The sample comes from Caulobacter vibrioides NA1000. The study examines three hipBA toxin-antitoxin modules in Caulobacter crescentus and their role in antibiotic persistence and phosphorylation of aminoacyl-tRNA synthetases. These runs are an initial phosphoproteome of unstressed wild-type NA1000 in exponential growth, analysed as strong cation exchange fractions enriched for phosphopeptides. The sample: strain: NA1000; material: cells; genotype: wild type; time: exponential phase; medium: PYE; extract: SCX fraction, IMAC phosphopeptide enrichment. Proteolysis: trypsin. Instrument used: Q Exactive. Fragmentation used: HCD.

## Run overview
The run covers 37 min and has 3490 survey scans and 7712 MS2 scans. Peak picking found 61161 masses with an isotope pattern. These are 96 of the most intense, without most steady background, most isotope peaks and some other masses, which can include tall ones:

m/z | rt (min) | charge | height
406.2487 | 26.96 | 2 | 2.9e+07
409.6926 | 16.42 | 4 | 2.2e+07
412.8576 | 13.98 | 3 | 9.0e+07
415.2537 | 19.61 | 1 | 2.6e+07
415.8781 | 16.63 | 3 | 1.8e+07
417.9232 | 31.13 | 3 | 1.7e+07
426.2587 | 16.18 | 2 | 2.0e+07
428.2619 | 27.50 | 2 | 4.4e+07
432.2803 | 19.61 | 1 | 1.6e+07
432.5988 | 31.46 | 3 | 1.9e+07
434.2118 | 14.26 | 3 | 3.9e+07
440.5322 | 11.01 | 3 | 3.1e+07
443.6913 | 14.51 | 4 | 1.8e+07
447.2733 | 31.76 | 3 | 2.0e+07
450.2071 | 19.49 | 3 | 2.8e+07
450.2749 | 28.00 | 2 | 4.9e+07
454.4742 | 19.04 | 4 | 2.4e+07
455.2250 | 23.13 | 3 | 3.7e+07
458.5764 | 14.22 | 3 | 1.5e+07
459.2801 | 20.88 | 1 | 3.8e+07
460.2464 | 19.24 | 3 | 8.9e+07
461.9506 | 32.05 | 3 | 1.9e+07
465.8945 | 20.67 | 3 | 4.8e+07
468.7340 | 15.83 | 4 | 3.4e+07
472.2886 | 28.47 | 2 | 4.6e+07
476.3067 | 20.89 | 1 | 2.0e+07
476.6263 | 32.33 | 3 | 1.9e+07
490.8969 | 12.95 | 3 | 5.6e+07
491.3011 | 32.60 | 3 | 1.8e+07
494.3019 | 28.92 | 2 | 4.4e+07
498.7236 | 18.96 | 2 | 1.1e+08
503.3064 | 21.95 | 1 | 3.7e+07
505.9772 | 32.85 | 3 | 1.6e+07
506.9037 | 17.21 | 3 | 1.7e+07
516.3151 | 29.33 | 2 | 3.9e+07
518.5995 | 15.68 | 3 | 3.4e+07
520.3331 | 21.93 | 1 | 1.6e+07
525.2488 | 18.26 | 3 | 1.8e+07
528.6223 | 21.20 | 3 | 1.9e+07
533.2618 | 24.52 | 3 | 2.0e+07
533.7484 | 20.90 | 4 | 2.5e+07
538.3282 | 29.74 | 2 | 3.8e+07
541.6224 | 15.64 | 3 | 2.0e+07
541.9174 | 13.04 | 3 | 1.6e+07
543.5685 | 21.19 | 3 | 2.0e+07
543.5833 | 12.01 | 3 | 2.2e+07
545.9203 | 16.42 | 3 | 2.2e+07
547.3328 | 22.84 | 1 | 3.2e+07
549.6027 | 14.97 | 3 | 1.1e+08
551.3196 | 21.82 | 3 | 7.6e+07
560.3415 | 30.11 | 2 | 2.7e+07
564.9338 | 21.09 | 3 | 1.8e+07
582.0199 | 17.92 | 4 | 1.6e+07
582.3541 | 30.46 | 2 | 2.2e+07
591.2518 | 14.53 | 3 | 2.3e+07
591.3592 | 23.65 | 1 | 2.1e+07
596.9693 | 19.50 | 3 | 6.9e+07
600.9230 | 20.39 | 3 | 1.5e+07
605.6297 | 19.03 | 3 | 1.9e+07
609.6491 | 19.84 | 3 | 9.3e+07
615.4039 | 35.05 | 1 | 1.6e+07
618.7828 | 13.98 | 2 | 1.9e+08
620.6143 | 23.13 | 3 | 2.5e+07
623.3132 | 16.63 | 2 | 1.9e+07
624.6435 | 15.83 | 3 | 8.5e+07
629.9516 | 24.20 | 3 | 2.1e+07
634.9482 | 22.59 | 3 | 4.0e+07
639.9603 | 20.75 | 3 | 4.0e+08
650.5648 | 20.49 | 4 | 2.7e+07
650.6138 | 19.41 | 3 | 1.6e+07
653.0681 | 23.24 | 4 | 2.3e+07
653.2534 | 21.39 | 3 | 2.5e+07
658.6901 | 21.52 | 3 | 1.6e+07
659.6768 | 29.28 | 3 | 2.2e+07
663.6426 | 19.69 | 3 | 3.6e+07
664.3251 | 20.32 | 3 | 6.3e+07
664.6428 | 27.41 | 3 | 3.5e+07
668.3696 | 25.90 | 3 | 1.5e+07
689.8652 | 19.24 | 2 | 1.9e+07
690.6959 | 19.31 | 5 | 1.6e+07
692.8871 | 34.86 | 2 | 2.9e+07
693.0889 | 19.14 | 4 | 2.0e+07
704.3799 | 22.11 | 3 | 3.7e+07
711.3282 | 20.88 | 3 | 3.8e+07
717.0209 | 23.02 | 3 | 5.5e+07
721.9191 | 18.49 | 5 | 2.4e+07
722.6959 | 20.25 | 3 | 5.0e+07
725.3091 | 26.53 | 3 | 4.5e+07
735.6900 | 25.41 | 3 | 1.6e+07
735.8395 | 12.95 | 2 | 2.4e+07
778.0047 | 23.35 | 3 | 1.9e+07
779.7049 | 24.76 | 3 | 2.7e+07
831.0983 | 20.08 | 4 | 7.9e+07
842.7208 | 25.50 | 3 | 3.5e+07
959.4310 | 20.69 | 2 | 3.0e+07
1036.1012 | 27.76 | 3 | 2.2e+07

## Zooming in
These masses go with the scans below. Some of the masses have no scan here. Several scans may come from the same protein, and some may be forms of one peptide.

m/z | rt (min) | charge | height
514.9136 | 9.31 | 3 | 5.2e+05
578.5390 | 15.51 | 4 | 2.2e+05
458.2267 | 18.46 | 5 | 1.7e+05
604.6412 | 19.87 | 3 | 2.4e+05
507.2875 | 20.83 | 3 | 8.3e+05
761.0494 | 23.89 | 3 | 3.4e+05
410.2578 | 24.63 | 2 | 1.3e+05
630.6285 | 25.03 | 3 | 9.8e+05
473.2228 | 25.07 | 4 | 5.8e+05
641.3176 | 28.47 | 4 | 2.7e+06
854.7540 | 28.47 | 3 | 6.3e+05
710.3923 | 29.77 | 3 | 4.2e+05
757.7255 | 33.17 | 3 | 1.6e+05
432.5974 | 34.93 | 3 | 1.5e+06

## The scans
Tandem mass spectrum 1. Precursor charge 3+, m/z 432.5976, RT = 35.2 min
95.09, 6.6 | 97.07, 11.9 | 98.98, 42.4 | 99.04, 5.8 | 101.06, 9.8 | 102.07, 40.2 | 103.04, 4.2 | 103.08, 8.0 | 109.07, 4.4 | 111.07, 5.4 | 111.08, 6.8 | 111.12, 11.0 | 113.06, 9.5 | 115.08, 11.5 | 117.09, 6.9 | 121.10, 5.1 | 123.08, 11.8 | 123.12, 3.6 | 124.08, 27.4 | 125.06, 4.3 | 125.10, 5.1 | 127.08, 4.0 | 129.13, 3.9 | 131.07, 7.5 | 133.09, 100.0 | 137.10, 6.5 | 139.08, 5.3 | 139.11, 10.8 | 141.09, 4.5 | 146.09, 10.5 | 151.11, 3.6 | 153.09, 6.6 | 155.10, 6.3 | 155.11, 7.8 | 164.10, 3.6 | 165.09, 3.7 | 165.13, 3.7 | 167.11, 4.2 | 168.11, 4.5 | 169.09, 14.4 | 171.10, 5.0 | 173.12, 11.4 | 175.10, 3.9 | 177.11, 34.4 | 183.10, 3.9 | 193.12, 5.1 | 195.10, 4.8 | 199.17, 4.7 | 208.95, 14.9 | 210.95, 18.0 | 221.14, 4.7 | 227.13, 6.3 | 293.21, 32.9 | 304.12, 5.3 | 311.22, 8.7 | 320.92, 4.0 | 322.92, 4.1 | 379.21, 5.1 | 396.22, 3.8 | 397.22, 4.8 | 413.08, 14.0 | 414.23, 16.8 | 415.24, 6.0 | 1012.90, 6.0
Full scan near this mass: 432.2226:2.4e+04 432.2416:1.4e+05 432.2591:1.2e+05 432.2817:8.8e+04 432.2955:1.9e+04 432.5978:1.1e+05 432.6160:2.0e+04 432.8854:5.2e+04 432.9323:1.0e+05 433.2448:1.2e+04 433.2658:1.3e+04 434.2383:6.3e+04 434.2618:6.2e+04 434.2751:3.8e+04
Peak annotations: no ion series assigned
Shortlist: unassigned

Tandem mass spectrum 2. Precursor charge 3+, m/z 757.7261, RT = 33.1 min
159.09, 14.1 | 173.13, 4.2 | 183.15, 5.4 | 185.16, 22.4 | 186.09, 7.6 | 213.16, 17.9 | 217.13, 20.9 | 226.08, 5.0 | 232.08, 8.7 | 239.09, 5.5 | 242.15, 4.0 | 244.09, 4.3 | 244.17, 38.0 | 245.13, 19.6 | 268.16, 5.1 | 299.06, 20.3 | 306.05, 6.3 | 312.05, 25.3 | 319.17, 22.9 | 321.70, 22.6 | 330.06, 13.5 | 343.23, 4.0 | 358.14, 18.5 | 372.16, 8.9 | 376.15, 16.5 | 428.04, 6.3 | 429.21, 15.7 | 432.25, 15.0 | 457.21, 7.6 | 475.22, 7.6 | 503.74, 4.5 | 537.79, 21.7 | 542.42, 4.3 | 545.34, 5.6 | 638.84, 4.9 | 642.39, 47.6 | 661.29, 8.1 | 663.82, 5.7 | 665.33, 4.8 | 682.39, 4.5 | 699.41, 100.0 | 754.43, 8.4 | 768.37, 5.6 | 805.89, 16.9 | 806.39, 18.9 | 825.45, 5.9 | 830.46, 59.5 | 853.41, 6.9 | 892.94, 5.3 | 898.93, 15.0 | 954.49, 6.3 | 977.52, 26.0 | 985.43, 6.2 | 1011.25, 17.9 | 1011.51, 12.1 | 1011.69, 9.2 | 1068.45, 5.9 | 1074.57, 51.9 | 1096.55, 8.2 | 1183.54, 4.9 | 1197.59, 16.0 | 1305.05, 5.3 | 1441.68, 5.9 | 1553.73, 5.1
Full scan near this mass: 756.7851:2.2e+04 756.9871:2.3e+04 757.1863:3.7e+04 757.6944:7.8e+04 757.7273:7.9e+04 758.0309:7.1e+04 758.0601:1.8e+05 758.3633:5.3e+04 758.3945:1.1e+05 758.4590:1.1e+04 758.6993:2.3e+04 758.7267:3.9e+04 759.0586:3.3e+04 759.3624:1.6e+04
Peak annotations: 319.17 is y3, 432.25 is y4, 545.34 is y5, 642.39 is y6, 321.70 is y6^2, 699.41 is y7, 830.46 is y8, 977.52 is y9, 1074.57 is y10, 537.79 is y10^2, 213.16 is b2, 754.43 is b7, 825.45 is b8, 1197.59 is b11, 682.39 is y7-17, 185.16 is a2, 186.09 is int(NA), 217.13 is int(PF-28), 226.08 is int(EN-18), 242.15 is int(IGA), 244.09 is int(EN), 245.13 is int(PF), 268.16 is int(GPL), 372.16 is int(AWN), 159.09 is W immonium
Shortlist:
#1 LVIGAWNAENEPFMGPLISGR 99%
Protein: N-succinylglutamate 5-semialdehyde dehydrogenase 2 (astD2, Q9A7W2)

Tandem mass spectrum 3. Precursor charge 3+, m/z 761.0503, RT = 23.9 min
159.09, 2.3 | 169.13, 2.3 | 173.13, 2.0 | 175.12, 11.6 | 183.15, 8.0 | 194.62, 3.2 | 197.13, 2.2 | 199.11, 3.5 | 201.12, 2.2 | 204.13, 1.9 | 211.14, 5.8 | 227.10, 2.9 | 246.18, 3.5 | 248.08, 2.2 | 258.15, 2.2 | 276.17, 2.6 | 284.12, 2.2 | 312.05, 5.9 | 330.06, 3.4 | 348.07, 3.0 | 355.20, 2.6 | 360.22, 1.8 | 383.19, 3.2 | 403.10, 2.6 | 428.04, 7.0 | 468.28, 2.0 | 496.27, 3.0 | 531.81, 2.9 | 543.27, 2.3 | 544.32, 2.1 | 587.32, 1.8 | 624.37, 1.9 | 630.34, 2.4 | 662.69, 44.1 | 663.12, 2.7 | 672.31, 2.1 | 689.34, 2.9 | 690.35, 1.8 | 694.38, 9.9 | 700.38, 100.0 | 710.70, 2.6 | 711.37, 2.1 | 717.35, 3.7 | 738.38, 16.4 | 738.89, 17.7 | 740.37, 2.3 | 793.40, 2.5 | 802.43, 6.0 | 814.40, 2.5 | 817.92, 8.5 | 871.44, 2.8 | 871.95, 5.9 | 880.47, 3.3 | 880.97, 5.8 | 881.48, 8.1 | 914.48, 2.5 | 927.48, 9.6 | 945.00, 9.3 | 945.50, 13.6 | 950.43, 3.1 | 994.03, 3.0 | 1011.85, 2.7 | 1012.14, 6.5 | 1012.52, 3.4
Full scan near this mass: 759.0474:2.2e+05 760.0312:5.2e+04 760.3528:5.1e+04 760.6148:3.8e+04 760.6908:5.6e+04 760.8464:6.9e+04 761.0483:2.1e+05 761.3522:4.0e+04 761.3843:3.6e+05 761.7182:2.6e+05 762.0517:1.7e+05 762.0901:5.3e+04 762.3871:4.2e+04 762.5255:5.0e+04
Peak annotations: no ion series assigned
Shortlist: unassigned

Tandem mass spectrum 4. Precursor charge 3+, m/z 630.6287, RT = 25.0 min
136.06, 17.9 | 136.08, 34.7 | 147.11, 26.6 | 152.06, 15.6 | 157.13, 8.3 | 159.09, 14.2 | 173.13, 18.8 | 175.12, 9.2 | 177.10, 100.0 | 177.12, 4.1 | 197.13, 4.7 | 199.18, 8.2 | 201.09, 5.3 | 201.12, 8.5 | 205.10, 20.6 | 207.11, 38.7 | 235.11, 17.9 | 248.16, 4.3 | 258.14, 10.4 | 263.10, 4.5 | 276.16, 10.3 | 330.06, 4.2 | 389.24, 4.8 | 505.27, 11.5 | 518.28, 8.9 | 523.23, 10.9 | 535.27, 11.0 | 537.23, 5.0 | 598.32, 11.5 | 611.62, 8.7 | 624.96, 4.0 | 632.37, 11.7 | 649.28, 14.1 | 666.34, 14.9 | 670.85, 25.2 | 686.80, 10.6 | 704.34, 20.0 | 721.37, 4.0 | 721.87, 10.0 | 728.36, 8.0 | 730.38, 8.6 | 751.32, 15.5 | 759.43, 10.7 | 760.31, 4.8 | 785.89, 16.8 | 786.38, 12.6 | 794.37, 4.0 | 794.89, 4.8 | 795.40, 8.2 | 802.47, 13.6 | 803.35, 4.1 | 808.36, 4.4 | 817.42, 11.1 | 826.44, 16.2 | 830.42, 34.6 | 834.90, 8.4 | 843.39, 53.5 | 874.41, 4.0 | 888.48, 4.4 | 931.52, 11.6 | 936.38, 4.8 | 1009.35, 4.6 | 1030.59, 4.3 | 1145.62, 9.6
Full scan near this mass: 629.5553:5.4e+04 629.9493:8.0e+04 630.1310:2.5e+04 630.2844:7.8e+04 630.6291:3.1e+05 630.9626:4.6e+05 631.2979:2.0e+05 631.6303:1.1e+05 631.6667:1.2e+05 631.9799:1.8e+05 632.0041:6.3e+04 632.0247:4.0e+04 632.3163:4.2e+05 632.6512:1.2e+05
Peak annotations: 147.11 is y1, 276.16 is y2, 389.24 is y3, 518.28 is y4, 704.34 is y6, 817.42 is y7, 670.85 is y11^2, 728.36 is y12^2, 785.89 is y13^2, 843.39 is y14^2, 611.62 is y15^3, 205.10 is b2, 936.38 is b8, 537.23 is b9^2, 686.80 is b12^2, 751.32 is b13^2, 258.14 is y2-18, 177.10 is a2, 624.96 is precursor-17^3, 235.11 is int(FD-28), 263.10 is int(FD)
Shortlist:
#1 GFDDDVRMHLADELEK 99%
Protein: Glutathione reductase (CCNA_02387, A0A0H3C9N8)

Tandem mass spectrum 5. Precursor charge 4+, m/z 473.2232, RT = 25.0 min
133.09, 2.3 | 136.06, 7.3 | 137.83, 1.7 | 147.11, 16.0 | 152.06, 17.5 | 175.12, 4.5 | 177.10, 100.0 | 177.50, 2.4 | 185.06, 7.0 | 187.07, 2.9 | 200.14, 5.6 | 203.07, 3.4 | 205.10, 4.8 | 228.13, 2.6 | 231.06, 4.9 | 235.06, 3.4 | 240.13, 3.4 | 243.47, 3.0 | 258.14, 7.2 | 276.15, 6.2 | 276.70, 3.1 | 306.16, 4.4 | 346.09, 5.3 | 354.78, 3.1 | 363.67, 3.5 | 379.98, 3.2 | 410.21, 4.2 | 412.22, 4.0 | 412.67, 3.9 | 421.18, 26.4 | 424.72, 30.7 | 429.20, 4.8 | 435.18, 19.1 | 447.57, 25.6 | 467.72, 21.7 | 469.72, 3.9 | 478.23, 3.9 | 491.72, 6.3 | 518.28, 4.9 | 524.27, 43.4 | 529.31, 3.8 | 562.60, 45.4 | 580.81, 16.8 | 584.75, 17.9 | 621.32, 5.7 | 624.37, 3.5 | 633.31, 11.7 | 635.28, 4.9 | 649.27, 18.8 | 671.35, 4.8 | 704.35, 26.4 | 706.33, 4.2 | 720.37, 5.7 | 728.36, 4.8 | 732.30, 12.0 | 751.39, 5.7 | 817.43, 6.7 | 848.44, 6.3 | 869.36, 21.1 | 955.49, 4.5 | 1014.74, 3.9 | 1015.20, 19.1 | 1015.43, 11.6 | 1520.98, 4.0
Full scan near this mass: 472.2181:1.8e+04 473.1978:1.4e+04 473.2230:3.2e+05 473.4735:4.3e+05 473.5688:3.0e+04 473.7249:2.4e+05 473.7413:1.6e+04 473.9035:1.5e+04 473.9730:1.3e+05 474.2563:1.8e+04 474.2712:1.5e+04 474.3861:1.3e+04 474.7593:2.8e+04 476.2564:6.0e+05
Same neutral mass as scan 4, in a different charge state and at about the same time. The peaks in common include scan 4's b2, y1, y2, y4, y6, y7 and y12^2.
Peak annotations: 147.11 is y1, 276.15 is y2, 518.28 is y4, 633.31 is y5, 704.35 is y6, 817.43 is y7, 621.32 is y10^2, 447.57 is y11^3, 728.36 is y12^2, 524.27 is y13^3, 562.60 is y14^3, 205.10 is b2, 258.14 is y2-18, 177.10 is a2, 187.07 is int(AD), 203.07 is int(DD-28), 231.06 is int(DD), 346.09 is int(DDD), 429.20 is int(LADE)
Shortlist:
#1 GFDDDVRMHLADELEK 99%
Protein: Glutathione reductase (CCNA_02387, A0A0H3C9N8)

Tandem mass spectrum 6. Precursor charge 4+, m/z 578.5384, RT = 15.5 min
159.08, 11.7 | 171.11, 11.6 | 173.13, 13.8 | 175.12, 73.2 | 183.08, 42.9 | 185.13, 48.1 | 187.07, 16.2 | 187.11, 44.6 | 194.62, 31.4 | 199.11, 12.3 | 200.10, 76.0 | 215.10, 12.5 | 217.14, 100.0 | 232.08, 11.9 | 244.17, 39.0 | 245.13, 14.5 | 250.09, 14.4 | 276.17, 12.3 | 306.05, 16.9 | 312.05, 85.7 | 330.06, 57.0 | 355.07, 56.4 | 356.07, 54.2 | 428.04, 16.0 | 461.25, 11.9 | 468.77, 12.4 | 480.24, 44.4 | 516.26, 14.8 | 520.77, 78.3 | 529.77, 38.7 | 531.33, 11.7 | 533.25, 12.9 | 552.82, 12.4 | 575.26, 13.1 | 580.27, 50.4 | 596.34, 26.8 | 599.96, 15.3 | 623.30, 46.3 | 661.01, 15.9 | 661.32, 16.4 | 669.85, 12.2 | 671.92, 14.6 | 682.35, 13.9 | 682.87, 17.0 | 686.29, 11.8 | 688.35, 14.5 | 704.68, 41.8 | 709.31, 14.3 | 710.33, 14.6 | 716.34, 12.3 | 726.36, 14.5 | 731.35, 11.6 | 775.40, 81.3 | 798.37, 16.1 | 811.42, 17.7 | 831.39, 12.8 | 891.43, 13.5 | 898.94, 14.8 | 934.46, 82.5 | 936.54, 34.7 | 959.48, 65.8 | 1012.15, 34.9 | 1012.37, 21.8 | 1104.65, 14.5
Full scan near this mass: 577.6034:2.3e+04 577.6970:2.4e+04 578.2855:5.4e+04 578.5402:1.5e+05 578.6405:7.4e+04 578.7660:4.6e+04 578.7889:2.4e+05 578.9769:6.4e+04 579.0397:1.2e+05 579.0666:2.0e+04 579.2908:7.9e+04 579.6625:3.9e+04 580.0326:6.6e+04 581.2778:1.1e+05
Peak annotations: 531.33 is y4, 245.13 is y6^3, 959.48 is y8, 480.24 is y8^2, 898.94 is y15^2, 934.46 is y16^2, 623.30 is y16^3, 661.01 is y17^3, 704.68 is y18^3, 200.10 is b2, 775.40 is y13-17^2, 183.08 is b2-17
Shortlist:
#1 AQMIADDQTHKLPESDVERK 90%
Protein: Bifunctional glutamine synthetase adenylyltransferase/adenylyl-removing enzyme (glnE, Q9A4S7)

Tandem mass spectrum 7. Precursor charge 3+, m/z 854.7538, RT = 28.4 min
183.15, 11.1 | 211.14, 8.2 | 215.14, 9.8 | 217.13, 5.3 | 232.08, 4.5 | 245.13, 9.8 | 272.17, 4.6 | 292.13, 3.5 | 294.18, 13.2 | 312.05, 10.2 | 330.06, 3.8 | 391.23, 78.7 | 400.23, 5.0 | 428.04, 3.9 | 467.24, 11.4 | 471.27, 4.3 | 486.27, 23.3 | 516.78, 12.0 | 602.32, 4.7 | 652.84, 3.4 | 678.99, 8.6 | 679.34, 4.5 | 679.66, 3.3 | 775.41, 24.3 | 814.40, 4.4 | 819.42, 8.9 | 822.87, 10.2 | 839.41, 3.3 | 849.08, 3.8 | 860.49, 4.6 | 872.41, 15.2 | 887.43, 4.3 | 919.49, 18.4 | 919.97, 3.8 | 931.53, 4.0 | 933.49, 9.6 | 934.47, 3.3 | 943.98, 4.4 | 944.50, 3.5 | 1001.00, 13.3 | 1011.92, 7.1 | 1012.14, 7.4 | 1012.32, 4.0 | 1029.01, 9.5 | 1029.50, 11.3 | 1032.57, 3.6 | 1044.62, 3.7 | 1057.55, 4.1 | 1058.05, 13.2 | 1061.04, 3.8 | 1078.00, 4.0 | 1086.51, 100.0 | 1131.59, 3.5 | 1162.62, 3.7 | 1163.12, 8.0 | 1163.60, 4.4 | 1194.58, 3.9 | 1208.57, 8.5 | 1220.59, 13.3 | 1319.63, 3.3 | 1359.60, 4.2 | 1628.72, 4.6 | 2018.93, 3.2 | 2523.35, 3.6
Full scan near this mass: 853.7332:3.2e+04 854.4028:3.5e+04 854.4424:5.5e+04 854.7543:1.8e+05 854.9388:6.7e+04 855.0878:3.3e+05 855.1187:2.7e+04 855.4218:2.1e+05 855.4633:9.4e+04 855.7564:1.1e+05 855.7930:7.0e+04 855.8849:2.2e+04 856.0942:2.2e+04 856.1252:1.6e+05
Peak annotations: 294.18 is y2, 391.23 is y3, 819.42 is y7, 602.32 is y10^2, 1086.51 is b9, 1359.60 is b12, 872.41 is b15^2, 1029.01 is b18^2, 1208.57 is b21^2, 679.34 is y12-18^2, 1078.00 is b19-17^2, 272.17 is a2, 849.08 is precursor-17^3, 217.13 is int(PF-28), 245.13 is int(PF)
Shortlist:
#1 WLIDSRDEATGDRLDALEDPFK 90%
Protein: Succinate dehydrogenase iron-sulfur subunit (CCNA_03641, A0A0H3CC40)

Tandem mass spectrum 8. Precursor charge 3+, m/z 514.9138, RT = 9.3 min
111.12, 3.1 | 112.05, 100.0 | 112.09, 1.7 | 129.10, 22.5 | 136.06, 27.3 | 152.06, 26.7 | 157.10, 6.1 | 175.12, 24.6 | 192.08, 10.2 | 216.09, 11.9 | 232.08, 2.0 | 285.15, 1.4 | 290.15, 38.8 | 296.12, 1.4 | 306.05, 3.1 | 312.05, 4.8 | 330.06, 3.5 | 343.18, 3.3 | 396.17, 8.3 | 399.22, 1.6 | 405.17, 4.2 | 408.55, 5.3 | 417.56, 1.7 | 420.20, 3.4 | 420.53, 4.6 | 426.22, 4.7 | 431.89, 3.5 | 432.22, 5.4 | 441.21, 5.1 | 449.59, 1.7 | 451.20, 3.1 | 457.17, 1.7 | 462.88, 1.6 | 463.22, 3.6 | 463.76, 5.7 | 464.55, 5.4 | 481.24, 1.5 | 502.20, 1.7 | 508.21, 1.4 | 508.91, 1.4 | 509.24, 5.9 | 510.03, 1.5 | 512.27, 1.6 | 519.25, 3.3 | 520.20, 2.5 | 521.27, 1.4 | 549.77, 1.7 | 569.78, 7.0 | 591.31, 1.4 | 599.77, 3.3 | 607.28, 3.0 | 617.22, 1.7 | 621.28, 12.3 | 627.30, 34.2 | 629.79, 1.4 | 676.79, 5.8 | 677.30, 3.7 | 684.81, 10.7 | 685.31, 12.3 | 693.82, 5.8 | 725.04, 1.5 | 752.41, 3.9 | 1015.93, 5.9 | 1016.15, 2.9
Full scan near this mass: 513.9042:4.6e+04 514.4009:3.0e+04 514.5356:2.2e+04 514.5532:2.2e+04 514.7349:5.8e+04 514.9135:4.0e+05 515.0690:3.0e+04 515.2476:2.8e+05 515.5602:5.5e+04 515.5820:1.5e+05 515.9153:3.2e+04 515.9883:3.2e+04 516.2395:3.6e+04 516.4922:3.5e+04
Peak annotations: 175.12 is y1, 290.15 is y2, 405.17 is y3, 520.20 is y4, 396.17 is y6^2, 629.79 is y10^2, 693.82 is y11^2, 462.88 is y11^3, 157.10 is b2, 285.15 is b3, 752.41 is b7, 512.27 is b9^2, 569.78 is b10^2, 627.30 is b11^2, 684.81 is b12^2, 617.22 is y5-18, 621.28 is y10-17^2, 685.31 is y11-17^2, 129.10 is a2, 508.91 is precursor-18^3, 509.24 is precursor-17^3, 112.09 is R-17 immonium
Shortlist:
#1 GVQPVRDRDDDDR 99%
Protein: DEAD-box ATP-dependent RNA helicase RhpA (rhlB, A0A0H3C8I9)

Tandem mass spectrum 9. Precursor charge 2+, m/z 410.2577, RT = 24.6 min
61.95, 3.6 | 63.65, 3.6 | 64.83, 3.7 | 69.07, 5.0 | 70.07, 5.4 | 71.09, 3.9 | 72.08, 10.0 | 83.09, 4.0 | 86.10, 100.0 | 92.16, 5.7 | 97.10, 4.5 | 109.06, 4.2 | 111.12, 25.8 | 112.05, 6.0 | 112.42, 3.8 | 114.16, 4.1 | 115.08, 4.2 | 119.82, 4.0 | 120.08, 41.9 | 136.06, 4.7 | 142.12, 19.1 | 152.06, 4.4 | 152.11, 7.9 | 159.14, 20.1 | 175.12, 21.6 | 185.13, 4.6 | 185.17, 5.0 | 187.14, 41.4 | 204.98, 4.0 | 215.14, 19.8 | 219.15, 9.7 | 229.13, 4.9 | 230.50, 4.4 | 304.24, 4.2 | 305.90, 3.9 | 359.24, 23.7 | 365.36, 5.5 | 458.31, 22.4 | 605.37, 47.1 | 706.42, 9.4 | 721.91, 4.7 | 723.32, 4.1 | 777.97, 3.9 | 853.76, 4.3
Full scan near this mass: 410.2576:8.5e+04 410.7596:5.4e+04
Peak annotations: 175.12 is y1, 359.24 is y3, 458.31 is y4, 605.37 is y5, 706.42 is y6, 215.14 is b2, 229.13 is y2-17, 187.14 is a2, 185.13 is int(LA), 72.08 is V immonium, 86.10 is L/I immonium, 120.08 is F immonium
Shortlist:
#1 LTFVLAR 99%
Protein: 3-dehydroquinate synthase (aroB, B8H332)

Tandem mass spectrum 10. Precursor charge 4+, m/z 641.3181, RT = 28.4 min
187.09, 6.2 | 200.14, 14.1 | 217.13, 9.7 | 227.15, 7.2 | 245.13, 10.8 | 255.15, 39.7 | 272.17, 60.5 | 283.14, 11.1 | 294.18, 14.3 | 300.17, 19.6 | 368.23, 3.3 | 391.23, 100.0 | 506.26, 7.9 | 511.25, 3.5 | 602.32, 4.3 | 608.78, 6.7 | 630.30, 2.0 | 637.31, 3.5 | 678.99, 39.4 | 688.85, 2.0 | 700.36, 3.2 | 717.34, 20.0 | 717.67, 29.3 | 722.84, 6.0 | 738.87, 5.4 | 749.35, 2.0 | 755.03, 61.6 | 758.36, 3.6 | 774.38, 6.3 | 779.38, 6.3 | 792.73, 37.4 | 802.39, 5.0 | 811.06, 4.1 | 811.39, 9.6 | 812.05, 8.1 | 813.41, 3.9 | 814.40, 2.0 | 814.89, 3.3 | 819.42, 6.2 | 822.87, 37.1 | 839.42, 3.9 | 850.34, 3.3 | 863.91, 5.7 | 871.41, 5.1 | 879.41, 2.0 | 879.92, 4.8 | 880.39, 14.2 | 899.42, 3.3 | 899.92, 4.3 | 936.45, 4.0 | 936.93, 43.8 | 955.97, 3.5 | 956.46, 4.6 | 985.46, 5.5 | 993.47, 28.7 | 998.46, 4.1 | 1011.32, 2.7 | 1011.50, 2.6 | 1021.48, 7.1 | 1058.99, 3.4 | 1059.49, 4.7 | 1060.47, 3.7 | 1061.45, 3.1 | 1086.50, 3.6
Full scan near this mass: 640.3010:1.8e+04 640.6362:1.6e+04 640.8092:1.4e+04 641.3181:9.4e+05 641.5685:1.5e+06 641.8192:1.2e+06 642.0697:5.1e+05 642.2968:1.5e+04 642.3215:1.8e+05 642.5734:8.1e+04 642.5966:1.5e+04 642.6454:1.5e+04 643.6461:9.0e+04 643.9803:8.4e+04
Same neutral mass as scan 7, in a different charge state and at about the same time. Shared peaks include scan 7's y2, y3, y7 and y10^2.
Peak annotations: 294.18 is y2, 391.23 is y3, 506.26 is y4, 819.42 is y7, 602.32 is y10^2, 738.87 is y13^2, 774.38 is y14^2, 678.99 is y18^3, 717.34 is y19^3, 755.03 is y20^3, 792.73 is y21^3, 300.17 is b2, 758.36 is b13^2, 814.89 is b14^2, 1086.50 is b19^2, 802.39 is y7-17, 998.46 is b8-17, 749.35 is b13-18^2, 863.91 is b15-17^2, 899.42 is b16-17^2, 955.97 is b17-17^2, 272.17 is a2, 217.13 is int(PF-28), 245.13 is int(PF), 717.67 is y19^3 iso1, 899.92 is b16-17^2 iso1
Shortlist:
#1 WLIDSRDEATGDRLDALEDPFK 99%
Protein: Succinate dehydrogenase iron-sulfur subunit (CCNA_03641, A0A0H3CC40)

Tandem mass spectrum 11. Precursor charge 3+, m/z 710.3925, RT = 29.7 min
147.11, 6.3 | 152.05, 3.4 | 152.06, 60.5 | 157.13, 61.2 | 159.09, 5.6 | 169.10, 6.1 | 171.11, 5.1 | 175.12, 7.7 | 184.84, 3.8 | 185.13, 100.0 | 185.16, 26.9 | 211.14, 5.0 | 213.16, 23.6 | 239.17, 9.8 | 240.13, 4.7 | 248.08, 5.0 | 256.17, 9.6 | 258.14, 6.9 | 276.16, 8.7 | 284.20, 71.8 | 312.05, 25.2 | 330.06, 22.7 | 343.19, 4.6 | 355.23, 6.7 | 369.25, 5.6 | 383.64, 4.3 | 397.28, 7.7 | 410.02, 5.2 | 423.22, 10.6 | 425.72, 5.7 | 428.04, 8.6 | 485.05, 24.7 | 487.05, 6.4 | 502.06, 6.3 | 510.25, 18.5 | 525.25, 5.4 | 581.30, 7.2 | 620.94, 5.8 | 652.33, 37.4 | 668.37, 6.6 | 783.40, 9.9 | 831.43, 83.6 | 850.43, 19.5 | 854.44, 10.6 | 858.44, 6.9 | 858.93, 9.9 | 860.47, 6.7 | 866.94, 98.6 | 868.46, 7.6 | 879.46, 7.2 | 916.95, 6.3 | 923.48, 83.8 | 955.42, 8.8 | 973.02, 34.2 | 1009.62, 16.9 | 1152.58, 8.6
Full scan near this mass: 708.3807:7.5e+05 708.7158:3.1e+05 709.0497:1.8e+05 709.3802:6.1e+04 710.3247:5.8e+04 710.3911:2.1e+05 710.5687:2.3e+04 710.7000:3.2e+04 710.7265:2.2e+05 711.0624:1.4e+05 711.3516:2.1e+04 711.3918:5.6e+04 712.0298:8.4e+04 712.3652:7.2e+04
Peak annotations: 147.11 is y1, 276.16 is y2, 423.22 is y3, 510.25 is y4, 581.30 is y5, 652.33 is y6, 879.46 is y8, 831.43 is y15^2, 866.94 is y16^2, 923.48 is y17^2, 973.02 is y18^2, 185.13 is b2, 284.20 is b3, 397.28 is b4, 258.14 is y2-18, 858.44 is y16-17^2, 157.13 is a2, 169.10 is int(AP), 171.11 is int(VA), 185.16 is int(LV-28), 213.16 is int(LV), 668.37 is int(PTRELA)
Shortlist:
#1 ALVIAPTRELADQVAASFEK 99%
Protein: DEAD-box ATP-dependent RNA helicase RhpA (rhlB, A0A0H3C8I9)

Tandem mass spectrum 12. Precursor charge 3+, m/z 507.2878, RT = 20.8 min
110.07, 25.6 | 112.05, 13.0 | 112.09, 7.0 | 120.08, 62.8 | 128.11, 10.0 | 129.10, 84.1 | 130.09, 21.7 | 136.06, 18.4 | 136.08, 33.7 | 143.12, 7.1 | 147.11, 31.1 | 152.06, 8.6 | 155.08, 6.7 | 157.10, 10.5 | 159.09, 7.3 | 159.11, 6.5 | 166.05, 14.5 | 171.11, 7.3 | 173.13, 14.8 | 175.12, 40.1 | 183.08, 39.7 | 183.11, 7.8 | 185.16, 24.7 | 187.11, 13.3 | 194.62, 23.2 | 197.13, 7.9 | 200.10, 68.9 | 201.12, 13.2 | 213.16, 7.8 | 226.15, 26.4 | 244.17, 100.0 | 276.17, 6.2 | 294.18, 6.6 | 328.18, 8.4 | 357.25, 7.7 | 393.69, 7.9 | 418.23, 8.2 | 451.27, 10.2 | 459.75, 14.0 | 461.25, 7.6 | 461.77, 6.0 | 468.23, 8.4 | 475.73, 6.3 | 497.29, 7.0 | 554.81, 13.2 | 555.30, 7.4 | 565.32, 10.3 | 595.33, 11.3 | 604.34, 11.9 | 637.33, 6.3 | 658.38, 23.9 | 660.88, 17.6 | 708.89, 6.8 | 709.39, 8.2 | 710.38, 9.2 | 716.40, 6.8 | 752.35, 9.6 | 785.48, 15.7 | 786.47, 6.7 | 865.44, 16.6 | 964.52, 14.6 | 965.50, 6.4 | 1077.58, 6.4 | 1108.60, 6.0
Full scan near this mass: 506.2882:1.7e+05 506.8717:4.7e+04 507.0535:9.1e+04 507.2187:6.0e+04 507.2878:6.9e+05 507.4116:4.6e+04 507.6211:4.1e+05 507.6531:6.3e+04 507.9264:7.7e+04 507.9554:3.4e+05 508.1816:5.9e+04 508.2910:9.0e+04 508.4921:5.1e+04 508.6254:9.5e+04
Peak annotations: 147.11 is y1, 244.17 is y2, 357.25 is y3, 785.48 is y7, 461.77 is y8^2, 497.29 is y9^2, 1108.60 is y10, 554.81 is y10^2, 604.34 is y11^2, 660.88 is y12^2, 200.10 is b2, 129.10 is y1-18, 130.09 is y1-17, 226.15 is y2-18, 595.33 is y11-18^2, 716.40 is y13-17^2, 183.08 is b2-17, 328.18 is int(IVD), 110.07 is H immonium
Shortlist:
#1 AQIVDAHTVEVLPK 99%
Protein: Glutathione reductase (CCNA_02387, A0A0H3C9N8)

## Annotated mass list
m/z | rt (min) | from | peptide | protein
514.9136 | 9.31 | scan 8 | GVQPVRDRDDDDR | rhlB
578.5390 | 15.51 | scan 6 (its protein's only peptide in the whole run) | AQMIADDQTHKLPESDVERK | glnE (rests on one peptide)
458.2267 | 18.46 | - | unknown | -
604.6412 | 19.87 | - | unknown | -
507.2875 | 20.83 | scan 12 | AQIVDAHTVEVLPK | Glutathione reductase (A0A0H3C9N8)
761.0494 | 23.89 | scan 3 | unknown | -
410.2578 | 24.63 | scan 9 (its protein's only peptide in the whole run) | LTFVLAR | aroB (rests on one peptide)
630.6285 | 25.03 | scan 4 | GFDDDVRMHLADELEK | Glutathione reductase (A0A0H3C9N8)
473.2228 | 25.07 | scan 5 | GFDDDVRMHLADELEK | Glutathione reductase (A0A0H3C9N8)
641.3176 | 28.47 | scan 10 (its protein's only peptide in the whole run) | WLIDSRDEATGDRLDALEDPFK | Succinate dehydrogenase iron-sulfur subunit (A0A0H3CC40) (rests on one peptide)
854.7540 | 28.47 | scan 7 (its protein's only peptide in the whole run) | WLIDSRDEATGDRLDALEDPFK | Succinate dehydrogenase iron-sulfur subunit (A0A0H3CC40) (rests on one peptide)
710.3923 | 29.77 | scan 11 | ALVIAPTRELADQVAASFEK | rhlB
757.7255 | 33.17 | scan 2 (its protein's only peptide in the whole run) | LVIGAWNAENEPFMGPLISGR | astD2 (rests on one peptide)
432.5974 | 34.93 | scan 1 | probably a PEG-type polymer or detergent, one of a series 44.026 Da apart in neutral mass | -

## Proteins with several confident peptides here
- Scans 4, 5 and 12: 2 peptides of Glutathione reductase (CCNA_02387, A0A0H3C9N8). These scans cover residues 115-128 and 212-227 of its 466 residues.
- Scans 8 and 11: 2 peptides of DEAD-box ATP-dependent RNA helicase RhpA (rhlB, A0A0H3C8I9). These scans cover residues 76-95 and 484-496 of its 517 residues.